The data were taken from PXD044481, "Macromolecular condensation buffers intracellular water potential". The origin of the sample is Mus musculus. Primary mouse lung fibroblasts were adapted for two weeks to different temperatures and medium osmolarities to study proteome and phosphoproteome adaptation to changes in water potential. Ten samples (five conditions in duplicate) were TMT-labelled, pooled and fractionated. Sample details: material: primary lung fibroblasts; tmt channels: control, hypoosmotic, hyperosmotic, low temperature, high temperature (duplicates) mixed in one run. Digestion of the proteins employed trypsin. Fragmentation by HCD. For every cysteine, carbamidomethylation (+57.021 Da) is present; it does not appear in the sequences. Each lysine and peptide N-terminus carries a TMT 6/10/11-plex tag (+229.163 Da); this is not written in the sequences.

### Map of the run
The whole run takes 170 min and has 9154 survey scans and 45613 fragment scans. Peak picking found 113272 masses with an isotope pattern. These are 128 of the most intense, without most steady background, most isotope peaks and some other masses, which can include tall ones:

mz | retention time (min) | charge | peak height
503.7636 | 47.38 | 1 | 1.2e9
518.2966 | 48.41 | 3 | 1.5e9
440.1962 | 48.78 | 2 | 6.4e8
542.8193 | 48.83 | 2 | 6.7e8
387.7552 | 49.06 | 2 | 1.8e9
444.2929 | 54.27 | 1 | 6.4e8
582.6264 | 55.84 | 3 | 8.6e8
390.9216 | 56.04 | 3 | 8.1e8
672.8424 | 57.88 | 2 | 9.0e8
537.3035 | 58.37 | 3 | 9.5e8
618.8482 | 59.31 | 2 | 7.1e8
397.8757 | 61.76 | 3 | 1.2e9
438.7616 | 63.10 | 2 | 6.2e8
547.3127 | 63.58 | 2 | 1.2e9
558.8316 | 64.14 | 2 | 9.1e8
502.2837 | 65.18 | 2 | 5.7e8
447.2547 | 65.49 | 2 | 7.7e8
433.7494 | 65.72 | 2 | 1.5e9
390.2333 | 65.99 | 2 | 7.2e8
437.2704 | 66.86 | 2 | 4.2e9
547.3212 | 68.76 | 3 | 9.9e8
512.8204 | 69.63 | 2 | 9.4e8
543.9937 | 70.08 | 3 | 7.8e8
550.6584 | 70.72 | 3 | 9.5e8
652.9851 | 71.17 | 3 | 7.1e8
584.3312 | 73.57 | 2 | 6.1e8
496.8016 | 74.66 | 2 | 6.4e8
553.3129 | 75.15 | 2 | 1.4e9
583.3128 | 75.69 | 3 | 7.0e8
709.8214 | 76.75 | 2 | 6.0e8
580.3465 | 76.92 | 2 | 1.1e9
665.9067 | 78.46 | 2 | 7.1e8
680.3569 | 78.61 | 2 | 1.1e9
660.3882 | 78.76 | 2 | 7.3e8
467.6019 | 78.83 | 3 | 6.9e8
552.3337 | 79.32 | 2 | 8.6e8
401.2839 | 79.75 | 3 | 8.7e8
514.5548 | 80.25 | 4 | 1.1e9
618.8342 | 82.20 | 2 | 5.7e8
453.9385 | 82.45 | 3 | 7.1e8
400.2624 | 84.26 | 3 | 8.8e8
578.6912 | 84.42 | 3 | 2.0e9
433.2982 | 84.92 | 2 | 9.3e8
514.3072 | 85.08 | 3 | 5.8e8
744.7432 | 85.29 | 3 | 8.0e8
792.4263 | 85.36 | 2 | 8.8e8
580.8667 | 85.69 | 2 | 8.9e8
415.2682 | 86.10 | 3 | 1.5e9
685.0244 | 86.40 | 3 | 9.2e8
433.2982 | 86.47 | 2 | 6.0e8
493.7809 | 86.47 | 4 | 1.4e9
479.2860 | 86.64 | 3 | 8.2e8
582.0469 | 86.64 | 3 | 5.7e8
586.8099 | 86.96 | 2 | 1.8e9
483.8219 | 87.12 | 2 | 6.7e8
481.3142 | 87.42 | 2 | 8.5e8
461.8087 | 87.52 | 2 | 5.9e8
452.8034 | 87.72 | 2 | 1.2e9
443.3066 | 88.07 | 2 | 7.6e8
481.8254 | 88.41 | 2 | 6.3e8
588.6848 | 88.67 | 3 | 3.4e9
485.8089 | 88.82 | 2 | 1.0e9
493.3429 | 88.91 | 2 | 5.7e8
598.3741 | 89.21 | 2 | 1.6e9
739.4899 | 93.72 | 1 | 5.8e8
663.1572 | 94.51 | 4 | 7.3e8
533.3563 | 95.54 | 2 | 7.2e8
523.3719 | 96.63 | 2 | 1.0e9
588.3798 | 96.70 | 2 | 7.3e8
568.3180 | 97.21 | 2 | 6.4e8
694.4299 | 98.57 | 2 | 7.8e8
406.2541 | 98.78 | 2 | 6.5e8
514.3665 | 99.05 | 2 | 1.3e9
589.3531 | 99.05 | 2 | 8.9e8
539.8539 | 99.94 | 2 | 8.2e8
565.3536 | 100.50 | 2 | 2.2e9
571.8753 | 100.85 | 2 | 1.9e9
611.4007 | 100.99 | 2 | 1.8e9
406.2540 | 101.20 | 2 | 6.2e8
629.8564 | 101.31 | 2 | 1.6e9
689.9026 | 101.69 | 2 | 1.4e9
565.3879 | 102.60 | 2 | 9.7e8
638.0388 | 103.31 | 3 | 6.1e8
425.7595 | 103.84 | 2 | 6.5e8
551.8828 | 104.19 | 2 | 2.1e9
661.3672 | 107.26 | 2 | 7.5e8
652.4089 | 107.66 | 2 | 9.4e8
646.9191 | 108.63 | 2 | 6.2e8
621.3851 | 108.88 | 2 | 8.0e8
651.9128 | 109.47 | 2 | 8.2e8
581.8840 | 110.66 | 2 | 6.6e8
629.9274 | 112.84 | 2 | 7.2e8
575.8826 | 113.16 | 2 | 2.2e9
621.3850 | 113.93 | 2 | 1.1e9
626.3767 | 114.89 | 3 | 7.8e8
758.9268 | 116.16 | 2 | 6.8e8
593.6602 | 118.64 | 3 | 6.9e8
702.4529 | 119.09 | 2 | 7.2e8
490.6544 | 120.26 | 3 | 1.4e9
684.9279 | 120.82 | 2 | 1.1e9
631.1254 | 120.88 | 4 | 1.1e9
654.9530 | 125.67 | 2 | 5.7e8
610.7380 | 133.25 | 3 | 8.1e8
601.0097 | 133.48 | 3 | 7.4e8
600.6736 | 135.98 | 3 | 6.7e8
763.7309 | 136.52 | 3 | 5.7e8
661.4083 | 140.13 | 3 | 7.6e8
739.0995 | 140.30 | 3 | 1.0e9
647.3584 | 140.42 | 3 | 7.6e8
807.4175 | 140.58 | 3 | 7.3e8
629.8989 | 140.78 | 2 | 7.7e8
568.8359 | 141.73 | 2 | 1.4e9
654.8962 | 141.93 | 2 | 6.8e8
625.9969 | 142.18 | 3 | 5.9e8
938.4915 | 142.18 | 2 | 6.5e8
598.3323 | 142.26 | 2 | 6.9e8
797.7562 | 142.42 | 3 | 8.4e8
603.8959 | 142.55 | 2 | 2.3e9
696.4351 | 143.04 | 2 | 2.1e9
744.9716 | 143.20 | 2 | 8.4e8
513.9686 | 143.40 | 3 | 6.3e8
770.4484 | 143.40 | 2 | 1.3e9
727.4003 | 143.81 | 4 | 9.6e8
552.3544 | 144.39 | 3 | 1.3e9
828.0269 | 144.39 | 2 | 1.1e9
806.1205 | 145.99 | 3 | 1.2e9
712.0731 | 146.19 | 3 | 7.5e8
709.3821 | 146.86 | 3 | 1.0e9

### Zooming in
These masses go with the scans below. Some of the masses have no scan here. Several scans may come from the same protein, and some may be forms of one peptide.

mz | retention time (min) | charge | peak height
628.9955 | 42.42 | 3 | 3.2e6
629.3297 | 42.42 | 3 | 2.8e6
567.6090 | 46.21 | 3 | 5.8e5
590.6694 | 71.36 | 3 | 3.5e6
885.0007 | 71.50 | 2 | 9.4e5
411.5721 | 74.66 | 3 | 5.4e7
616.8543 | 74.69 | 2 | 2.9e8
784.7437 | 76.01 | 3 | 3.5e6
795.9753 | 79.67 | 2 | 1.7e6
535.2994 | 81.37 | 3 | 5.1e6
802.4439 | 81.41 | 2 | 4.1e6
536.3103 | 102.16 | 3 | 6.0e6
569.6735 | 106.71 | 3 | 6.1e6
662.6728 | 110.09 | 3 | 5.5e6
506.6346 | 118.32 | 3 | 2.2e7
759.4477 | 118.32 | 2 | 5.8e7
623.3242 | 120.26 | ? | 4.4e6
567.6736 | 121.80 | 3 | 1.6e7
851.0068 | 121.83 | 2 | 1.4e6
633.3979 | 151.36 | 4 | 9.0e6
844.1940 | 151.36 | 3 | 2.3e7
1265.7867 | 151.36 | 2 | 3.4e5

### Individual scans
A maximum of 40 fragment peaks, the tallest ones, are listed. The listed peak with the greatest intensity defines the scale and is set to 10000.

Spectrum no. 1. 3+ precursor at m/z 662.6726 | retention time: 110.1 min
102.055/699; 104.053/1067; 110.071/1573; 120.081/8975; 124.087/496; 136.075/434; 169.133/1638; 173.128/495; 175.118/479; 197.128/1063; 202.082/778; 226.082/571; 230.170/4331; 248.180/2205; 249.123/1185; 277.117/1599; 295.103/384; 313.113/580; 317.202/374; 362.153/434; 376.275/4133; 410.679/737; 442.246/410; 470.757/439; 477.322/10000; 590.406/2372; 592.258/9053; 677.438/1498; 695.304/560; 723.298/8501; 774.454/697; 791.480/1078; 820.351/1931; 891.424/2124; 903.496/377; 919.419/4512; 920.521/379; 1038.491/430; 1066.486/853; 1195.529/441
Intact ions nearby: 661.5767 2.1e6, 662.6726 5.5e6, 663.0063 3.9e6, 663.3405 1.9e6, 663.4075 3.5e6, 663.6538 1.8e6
ID: SCDMPVFENSITK (0.99)
From: Complement factor H (Cfh, P06909)
Marked peaks: 102.055 (immonium E); 104.053 (immonium M); 120.081 (immonium F); 169.133 (int. PV-28); 197.128 (int. PV); 202.082 (int. NS); 230.170 (intact tag); 249.123 (int. FE-28); 277.117 (int. FE); 317.202 (b1); 376.275 (y1); 477.322 (y2); 590.406 (y3); 592.258 (b3); 677.438 (y4); 695.304 (a4); 723.298 (b4); 774.454 (y5-17); 791.480 (y5); 820.351 (b5); 891.424 (a6); 903.496 (y6-17); 919.419 (b6); 920.521 (y6); 1038.491 (a7); 1066.486 (b7); 1195.529 (b8)

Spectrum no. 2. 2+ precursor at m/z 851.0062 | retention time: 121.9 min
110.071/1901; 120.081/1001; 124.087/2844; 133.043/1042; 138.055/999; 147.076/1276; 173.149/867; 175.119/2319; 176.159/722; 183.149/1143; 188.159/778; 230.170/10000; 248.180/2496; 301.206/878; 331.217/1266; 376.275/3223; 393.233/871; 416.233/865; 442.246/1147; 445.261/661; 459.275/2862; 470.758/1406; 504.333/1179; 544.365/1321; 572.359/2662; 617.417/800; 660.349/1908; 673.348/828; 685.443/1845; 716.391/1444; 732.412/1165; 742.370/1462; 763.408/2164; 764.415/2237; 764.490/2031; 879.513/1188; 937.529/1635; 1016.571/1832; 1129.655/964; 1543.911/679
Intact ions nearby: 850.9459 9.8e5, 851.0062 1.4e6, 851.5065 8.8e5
ID: TQIIHDFLQK (0.99)
From: DNA ligase 3 (Lig3, P97386)
Marked peaks: 110.071 (immonium H); 120.081 (immonium F); 230.170 (intact tag); 331.217 (b1); 376.275 (y1); 442.246 (b2-17); 459.275 (b2); 504.333 (y2); 544.365 (a3); 572.359 (b3); 617.417 (y3); 685.443 (b4); 764.490 (y4); 879.513 (y5); 937.529 (b6); 1016.571 (y6); 1129.655 (y7)

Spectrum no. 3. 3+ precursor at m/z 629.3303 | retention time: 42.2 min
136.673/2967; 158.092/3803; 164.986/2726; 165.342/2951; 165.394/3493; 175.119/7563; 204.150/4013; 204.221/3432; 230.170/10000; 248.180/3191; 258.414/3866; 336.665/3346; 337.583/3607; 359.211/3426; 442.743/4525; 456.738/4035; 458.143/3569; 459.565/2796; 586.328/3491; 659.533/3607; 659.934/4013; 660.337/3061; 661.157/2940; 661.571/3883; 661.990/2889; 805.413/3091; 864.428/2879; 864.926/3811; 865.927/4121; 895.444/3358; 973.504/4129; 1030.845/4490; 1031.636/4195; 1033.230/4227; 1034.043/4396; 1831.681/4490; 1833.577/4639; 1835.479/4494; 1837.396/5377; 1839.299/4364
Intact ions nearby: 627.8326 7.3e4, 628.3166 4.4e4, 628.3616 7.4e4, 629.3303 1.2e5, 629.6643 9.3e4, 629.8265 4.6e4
ID: ENGPREPAAGGSLSGTR as its M+1 isotope (0.85); anything else (0.15)
From: TBC1 domain family member 10A (Tbc1d10a, P58802)
Marked peaks: 158.092 (y1-17); 175.119 (y1); 230.170 (intact tag); 359.211 (b1); 456.738 (b6^2); 805.413 (y9); 895.444 (b6-17); 973.504 (y11)

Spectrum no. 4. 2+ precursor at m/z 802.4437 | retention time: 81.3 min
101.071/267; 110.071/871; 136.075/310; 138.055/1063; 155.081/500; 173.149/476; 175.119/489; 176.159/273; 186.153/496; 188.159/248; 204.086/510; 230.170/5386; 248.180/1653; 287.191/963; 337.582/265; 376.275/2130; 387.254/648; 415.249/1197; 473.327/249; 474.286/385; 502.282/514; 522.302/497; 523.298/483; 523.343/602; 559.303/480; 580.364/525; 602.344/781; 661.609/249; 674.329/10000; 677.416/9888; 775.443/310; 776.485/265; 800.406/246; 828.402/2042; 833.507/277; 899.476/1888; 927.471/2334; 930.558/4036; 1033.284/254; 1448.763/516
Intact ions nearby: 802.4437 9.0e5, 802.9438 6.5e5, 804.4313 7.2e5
ID: GQSGDPGVPGFK (0.99)
From: Collagen alpha-2(V) chain (Col5a2, Q3U962)
Marked peaks: 101.071 (immonium Q); 155.081 (int. PG); 230.170 (intact tag); 287.191 (b1); 376.275 (y1); 387.254 (a2); 415.249 (b2); 474.286 (a3); 502.282 (b3); 523.298 (y8^2); 523.343 (y2); 559.303 (b4); 580.364 (y3); 674.329 (b5); 677.416 (y4); 776.485 (y5); 800.406 (a7); 828.402 (b7); 833.507 (y6); 899.476 (a8); 927.471 (b8); 930.558 (y7)

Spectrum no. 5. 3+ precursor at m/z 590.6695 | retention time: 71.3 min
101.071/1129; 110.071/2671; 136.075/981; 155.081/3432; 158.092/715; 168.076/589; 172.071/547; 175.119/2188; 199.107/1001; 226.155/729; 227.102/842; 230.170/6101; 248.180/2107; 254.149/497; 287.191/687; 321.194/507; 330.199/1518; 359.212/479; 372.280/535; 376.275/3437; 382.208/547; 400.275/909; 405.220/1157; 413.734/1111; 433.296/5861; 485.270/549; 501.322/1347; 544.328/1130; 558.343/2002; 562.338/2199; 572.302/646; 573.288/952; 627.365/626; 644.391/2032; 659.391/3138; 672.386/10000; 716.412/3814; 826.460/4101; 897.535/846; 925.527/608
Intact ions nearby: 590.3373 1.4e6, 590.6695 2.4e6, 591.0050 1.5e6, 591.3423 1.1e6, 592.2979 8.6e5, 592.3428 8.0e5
ID: GLTGNPGVQGPEGK as its M+1 isotope (0.99)
From: Collagen alpha-2(V) chain (Col5a2, Q3U962)
Marked peaks: 101.071 (immonium Q); 155.081 (int. PG); 172.071 (int. GN); 199.107 (int. PE-28); 227.102 (int. PE); 230.170 (intact tag); 254.149 (int. PGV); 287.191 (b1); 321.194 (y4-18^2); 330.199 (y4^2); 372.280 (a2); 376.275 (y1); 382.208 (int. PGVQ); 400.275 (b2); 413.734 (y6-18^2); 433.296 (y2); 501.322 (b3); 544.328 (y3-18); 558.343 (b4); 562.338 (y3); 644.391 (a5); 659.391 (y4); 672.386 (b5); 716.412 (y5); 826.460 (b7); 897.535 (a8); 925.527 (b8)

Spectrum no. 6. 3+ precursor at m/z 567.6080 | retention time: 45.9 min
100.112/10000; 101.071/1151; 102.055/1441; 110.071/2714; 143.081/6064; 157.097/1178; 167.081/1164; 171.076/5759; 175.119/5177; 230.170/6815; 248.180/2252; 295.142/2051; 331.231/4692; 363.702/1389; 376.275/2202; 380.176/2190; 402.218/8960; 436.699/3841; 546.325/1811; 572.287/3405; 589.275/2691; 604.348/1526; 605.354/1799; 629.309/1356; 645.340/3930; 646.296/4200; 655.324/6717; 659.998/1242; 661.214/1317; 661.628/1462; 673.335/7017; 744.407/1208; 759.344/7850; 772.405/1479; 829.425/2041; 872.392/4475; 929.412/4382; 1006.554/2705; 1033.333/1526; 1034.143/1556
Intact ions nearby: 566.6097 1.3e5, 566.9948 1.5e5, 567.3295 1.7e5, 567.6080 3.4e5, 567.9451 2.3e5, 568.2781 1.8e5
ID: GDP(ox)GTVGP(ox)P(ox)GPMGER (0.75); anything else (0.25)
From: Collagen alpha-2(V) chain (Col5a2, Q3U962), if the peptide is right
Marked peaks: 102.055 (immonium E); 143.081 (int. P(ox)G-28); 157.097 (int. VG); 171.076 (int. P(ox)G); 175.119 (y1); 230.170 (intact tag); 295.142 (y5^2); 380.176 (y7^2); 402.218 (b2); 436.699 (y8^2); 572.287 (b4); 589.275 (y5); 645.340 (a5); 646.296 (y6); 655.324 (b5-18); 673.335 (b5); 744.407 (a6); 759.344 (y7); 772.405 (b6); 829.425 (b7); 872.392 (y8); 929.412 (y9)

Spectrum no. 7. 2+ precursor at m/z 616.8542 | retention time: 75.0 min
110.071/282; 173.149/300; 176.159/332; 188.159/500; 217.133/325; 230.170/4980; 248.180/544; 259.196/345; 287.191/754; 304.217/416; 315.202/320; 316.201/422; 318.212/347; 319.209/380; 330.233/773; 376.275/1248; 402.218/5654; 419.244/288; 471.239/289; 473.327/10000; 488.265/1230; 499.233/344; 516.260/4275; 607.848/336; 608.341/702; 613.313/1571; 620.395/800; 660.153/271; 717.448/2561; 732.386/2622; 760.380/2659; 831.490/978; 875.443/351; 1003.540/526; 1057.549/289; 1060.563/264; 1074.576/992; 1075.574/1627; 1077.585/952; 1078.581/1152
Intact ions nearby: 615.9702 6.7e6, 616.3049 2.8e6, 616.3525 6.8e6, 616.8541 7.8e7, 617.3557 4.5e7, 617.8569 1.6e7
ID: GDNPFPK (0.99)
From: Aldo-keto reductase family 1 member A1 (Akr1a1, Q9JII6)
Marked peaks: 230.170 (intact tag); 259.196 (a1); 287.191 (b1); 376.275 (y1); 402.218 (b2); 473.327 (y2); 488.265 (a3); 499.233 (b3-17); 516.260 (b3); 607.848 (parent-18^2); 608.341 (parent-17^2); 613.313 (b4); 620.395 (y3); 717.448 (y4); 732.386 (a5); 760.380 (b5); 831.490 (y5)

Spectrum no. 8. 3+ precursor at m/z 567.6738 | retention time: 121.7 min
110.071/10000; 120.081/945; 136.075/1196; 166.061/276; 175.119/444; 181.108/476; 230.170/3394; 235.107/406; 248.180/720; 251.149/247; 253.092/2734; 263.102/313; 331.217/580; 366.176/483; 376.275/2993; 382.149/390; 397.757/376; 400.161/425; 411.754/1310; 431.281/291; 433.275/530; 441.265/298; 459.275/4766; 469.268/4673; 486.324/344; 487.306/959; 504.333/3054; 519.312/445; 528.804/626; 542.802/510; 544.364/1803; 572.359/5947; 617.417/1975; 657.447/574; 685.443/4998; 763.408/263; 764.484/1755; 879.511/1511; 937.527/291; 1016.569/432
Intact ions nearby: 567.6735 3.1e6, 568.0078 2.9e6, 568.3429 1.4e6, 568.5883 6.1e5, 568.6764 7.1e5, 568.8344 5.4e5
Same neutral mass as scan 2, at another charge and at about the same time. Shared peaks include that scan's b4, b6, y1, y2, y3, y4, y5 and y6.
ID: TQIIHDFLQK (0.99)
From: DNA ligase 3 (Lig3, P97386)
Marked peaks: 110.071 (immonium H); 120.081 (immonium F); 230.170 (intact tag); 235.107 (int. DF-28); 251.149 (int. IH); 253.092 (int. HD); 263.102 (int. DF); 331.217 (b1); 366.176 (int. IHD); 376.275 (y1); 400.161 (int. HDF); 411.754 (b5^2); 431.281 (a2); 441.265 (b2-18); 459.275 (b2); 469.268 (b6^2); 486.324 (y2-18); 487.306 (y2-17); 504.333 (y2); 542.802 (b7^2); 544.364 (a3); 572.359 (b3); 617.417 (y3); 657.447 (a4); 685.443 (b4); 764.484 (y4); 879.511 (y5); 937.527 (b6); 1016.569 (y6)

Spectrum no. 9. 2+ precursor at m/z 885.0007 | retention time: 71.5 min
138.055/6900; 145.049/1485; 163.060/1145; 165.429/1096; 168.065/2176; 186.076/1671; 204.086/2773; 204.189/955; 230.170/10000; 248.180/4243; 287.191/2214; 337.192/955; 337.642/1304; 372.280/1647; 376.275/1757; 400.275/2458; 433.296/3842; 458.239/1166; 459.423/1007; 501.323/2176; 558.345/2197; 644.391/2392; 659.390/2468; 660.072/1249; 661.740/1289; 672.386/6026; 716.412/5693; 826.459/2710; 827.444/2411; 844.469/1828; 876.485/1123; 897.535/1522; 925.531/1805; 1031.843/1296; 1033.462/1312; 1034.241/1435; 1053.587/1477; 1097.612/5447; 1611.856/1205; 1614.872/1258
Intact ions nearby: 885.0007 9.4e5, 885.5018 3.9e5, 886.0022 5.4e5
ID: GLTGNPGVQGPEGK (0.99)
From: Collagen alpha-2(V) chain (Col5a2, Q3U962)
Marked peaks: 230.170 (intact tag); 287.191 (b1); 372.280 (a2); 376.275 (y1); 400.275 (b2); 433.296 (y2); 501.323 (b3); 558.345 (b4); 644.391 (a5); 659.390 (y4); 672.386 (b5); 716.412 (y5); 826.459 (b7); 827.444 (y6-17); 844.469 (y6); 876.485 (parent-17^2); 897.535 (a8); 925.531 (b8); 1053.587 (b9); 1097.612 (y9)

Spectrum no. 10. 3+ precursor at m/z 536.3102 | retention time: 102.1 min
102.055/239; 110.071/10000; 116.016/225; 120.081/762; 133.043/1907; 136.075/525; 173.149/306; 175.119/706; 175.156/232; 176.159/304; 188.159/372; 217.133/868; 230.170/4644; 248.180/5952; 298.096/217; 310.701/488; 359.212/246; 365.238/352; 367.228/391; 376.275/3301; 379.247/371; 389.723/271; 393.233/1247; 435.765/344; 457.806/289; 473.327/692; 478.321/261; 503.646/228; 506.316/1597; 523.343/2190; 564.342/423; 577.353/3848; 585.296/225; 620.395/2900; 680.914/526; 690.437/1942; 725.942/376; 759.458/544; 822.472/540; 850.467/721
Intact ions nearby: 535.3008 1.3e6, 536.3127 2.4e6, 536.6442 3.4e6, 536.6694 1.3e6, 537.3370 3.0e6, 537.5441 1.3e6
ID: YLAICHPFK (0.50); YIAICHPFK (0.50)
From: Neurotensin receptor type 1 (Ntsr1, O88319) (or a close relative)
Marked peaks (top candidate): 110.071 (immonium H); 120.081 (immonium F); 133.043 (immonium C(cam)); 136.075 (immonium Y); 230.170 (intact tag); 298.096 (int. CH); 310.701 (y3^2); 365.238 (a1); 376.275 (y1); 393.233 (b1); 478.321 (a2); 506.316 (b2); 523.343 (y2); 577.353 (b3); 620.395 (y3); 690.437 (b4); 822.472 (a5); 850.467 (b5)

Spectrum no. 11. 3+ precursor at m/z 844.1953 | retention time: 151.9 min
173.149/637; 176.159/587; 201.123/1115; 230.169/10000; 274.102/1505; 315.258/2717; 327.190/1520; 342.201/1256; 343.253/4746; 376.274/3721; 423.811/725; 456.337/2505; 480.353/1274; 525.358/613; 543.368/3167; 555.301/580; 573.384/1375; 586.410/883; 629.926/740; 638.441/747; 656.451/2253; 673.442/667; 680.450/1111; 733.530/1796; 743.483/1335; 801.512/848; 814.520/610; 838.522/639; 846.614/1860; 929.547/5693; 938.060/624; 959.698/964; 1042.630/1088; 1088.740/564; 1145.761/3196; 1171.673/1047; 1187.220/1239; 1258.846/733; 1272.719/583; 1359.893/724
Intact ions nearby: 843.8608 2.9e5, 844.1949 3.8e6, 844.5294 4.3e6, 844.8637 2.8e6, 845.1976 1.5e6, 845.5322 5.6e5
ID: ILSISADIETIGEILKK (0.99)
From: Heterogeneous nuclear ribonucleoprotein K (Hnrnpk, P61979)
Marked peaks: 201.123 (int. LS); 230.169 (intact tag); 274.102 (int. SAD); 315.258 (a1); 343.253 (b1); 376.274 (y1); 423.811 (y3^2); 456.337 (b2); 480.353 (y4^2); 525.358 (b3-18); 543.368 (b3); 573.384 (y6^2); 629.926 (y7^2); 638.441 (b4-18); 656.451 (b4); 680.450 (y8^2); 733.530 (y2); 743.483 (b5); 801.512 (y10^2); 814.520 (b6); 838.522 (parent-17^3); 846.614 (y3); 929.547 (b7); 938.060 (y13^2); 959.698 (y4); 1042.630 (b8); 1088.740 (y5); 1145.761 (y6); 1171.673 (b9); 1258.846 (y7); 1272.719 (b10); 1359.893 (y8)

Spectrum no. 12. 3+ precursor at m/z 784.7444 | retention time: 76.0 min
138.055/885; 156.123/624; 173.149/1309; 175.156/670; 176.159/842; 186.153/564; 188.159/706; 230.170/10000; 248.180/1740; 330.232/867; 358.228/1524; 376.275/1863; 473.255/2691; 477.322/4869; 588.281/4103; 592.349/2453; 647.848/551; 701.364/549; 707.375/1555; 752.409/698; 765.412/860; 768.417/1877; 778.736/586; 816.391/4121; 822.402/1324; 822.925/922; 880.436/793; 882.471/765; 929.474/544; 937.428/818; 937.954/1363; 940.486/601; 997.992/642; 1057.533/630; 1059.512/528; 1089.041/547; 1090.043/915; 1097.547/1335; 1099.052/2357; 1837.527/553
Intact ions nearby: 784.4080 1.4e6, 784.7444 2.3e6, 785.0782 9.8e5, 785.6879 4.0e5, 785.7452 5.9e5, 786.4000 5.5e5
ID: QDDLDLQKDDDDTK as its M+1 isotope (0.99)
From: Telomeric repeat-binding factor 2-interacting protein 1 (Terf2ip, Q91VL8)
Marked peaks: 230.170 (intact tag); 330.232 (a1); 358.228 (b1); 376.275 (y1); 473.255 (b2); 477.322 (y2); 588.281 (b3); 592.349 (y3); 647.848 (y7^2); 701.364 (b4); 707.375 (y4); 765.412 (b9^2); 768.417 (y9^2); 778.736 (parent-17^3); 816.391 (b5); 822.402 (y5); 822.925 (b10^2); 880.436 (b11^2); 882.471 (y11^2); 929.474 (b6); 937.428 (y6); 937.954 (b12^2); 1057.533 (b7)

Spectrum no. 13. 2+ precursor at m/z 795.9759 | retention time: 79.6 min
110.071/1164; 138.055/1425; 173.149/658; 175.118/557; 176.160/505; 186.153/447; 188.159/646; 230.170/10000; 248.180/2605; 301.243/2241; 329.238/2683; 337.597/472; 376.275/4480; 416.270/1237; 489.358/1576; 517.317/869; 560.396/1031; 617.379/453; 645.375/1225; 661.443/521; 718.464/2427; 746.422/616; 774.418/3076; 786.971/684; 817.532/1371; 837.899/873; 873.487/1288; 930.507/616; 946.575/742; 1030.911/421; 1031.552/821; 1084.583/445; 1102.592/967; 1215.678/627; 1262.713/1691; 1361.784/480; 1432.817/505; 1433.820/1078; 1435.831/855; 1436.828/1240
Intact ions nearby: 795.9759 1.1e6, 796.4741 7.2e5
ID: VSTQEVGTAIK (0.99)
From: Telomeric repeat-binding factor 2-interacting protein 1 (Terf2ip, Q91VL8)
Marked peaks: 230.170 (intact tag); 301.243 (a1); 329.238 (b1); 376.275 (y1); 416.270 (b2); 489.358 (y2); 517.317 (b3); 560.396 (y3); 617.379 (a4); 645.375 (b4); 661.443 (y4); 718.464 (y5); 746.422 (a5); 774.418 (b5); 786.971 (parent-18^2); 817.532 (y6); 873.487 (b6); 930.507 (b7); 946.575 (y7); 1031.552 (b8); 1084.583 (b9-18); 1102.592 (b9); 1215.678 (b10); 1262.713 (y10)

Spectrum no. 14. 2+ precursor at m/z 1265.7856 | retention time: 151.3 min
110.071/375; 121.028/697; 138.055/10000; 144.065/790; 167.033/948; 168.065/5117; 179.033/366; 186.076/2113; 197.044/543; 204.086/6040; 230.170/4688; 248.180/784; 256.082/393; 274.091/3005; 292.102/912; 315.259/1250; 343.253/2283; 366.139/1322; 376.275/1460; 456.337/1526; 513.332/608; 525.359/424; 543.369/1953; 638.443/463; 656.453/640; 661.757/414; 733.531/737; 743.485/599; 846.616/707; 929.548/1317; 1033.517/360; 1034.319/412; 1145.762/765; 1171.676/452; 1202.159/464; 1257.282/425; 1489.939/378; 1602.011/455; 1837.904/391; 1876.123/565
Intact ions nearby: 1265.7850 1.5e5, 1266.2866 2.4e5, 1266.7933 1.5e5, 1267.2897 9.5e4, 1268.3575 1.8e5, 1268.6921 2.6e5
The same neutral mass as scan 11, in a different charge state. Recurring here: that scan's b4, b5, b7, b9, y1, y2, y3 and y6.
ID: ILSISADIETIGEILKK (0.99)
From: Heterogeneous nuclear ribonucleoprotein K (Hnrnpk, P61979)
Marked peaks: 230.170 (intact tag); 315.259 (a1); 343.253 (b1); 376.275 (y1); 456.337 (b2); 525.359 (b3-18); 543.369 (b3); 638.443 (b4-18); 656.453 (b4); 733.531 (y2); 743.485 (b5); 846.616 (y3); 929.548 (b7); 1145.762 (y6); 1171.676 (b9); 1602.011 (y10)

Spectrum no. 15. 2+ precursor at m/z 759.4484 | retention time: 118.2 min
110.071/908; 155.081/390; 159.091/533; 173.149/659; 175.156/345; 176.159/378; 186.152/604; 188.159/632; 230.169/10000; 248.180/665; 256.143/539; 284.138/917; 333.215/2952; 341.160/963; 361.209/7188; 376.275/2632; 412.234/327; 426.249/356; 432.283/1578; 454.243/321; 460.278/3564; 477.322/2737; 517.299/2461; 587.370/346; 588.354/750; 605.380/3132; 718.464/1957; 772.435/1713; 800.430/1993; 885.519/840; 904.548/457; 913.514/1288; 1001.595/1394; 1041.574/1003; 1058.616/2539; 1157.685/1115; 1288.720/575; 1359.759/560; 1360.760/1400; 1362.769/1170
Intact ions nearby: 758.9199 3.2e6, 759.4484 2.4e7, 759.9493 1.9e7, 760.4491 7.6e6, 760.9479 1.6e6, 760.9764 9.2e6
ID: EIEAAGLQTK (0.90)
From: Centromere-associated protein E (Cenpe, E9QKK1)
Marked peaks: 230.169 (intact tag); 376.275 (y1); 477.322 (y2); 587.370 (y3-18); 588.354 (y3-17); 605.380 (y3); 718.464 (y4); 772.435 (a6); 800.430 (b6); 885.519 (a7); 913.514 (b7); 1041.574 (b8)

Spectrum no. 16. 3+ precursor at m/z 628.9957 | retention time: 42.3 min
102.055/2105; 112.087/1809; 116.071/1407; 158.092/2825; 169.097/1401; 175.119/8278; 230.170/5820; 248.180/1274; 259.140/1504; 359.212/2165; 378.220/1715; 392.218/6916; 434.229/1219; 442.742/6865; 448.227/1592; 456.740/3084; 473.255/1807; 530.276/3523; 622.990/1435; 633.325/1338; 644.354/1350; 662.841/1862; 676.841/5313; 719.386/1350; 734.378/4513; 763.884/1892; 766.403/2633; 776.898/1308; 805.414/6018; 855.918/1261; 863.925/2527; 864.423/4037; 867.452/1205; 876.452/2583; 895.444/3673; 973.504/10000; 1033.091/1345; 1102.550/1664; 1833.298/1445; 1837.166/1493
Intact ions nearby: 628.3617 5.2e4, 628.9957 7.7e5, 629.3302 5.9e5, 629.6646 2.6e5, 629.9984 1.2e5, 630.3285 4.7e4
ID: ENGPREPAAGGSLSGTR (0.99)
From: TBC1 domain family member 10A (Tbc1d10a, P58802)
Marked peaks: 102.055 (immonium E); 112.087 (immonium R-17); 158.092 (y1-17); 169.097 (int. PA); 175.119 (y1); 230.170 (intact tag); 259.140 (y2-17); 359.212 (b1); 392.218 (b5^2); 448.227 (b6-17^2); 456.740 (b6^2); 473.255 (b2); 530.276 (b3); 622.990 (parent-18^3); 633.325 (b11^2); 676.841 (b12^2); 734.378 (y8); 763.884 (y16^2); 766.403 (b5-17); 776.898 (b14^2); 805.414 (y9); 876.452 (y10); 895.444 (b6-17); 973.504 (y11); 1102.550 (y12)

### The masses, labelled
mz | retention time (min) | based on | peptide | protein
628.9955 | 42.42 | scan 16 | ENGPREPAAGGSLSGTR | Tbc1d10a
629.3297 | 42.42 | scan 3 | ENGPREPAAGGSLSGTR as its M+1 isotope | Tbc1d10a
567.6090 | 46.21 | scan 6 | GDP(ox)GTVGP(ox)P(ox)GPMGER (uncertain) | Col5a2, if the peptide is right
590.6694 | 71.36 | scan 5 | GLTGNPGVQGPEGK as its M+1 isotope | Col5a2
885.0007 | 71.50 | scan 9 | GLTGNPGVQGPEGK | Col5a2
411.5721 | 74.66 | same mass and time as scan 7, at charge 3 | GDNPFPK | Akr1a1
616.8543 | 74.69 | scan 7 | GDNPFPK | Akr1a1
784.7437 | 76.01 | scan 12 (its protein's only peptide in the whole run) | QDDLDLQKDDDDTK as its M+1 isotope | Terf2ip (rests on one peptide)
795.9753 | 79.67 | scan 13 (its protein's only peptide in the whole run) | VSTQEVGTAIK | Terf2ip (rests on one peptide)
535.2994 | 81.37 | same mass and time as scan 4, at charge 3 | GQSGDPGVPGFK | Col5a2
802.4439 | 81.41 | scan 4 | GQSGDPGVPGFK | Col5a2
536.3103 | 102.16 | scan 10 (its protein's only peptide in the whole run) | YLAICHPFK (I or L uncertain) | Ntsr1 (or a close relative) (rests on one peptide)
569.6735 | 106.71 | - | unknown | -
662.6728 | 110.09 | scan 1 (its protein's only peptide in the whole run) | SCDMPVFENSITK | Cfh (rests on one peptide)
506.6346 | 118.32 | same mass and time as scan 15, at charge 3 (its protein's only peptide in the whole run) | EIEAAGLQTK | Cenpe (rests on one peptide)
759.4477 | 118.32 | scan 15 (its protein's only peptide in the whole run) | EIEAAGLQTK | Cenpe (rests on one peptide)
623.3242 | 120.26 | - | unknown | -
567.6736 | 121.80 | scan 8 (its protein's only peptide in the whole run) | TQIIHDFLQK | Lig3 (rests on one peptide)
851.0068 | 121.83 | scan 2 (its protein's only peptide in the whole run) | TQIIHDFLQK | Lig3 (rests on one peptide)
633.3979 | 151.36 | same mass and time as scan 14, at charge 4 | ILSISADIETIGEILKK | Hnrnpk
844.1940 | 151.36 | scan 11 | ILSISADIETIGEILKK | Hnrnpk
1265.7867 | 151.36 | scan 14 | ILSISADIETIGEILKK | Hnrnpk

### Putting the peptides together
- Scans 4, 5 and 9: 2 peptides of Collagen alpha-2(V) chain (Col5a2, Q3U962). These scans cover residues 463-474 and 571-584 of its 1497 residues. Scan 6 may belong here too.
- Scans 12 and 13: 2 peptides of Telomeric repeat-binding factor 2-interacting protein 1 (Terf2ip, Q91VL8). These scans cover residues 300-310 and 359-372 of its 393 residues.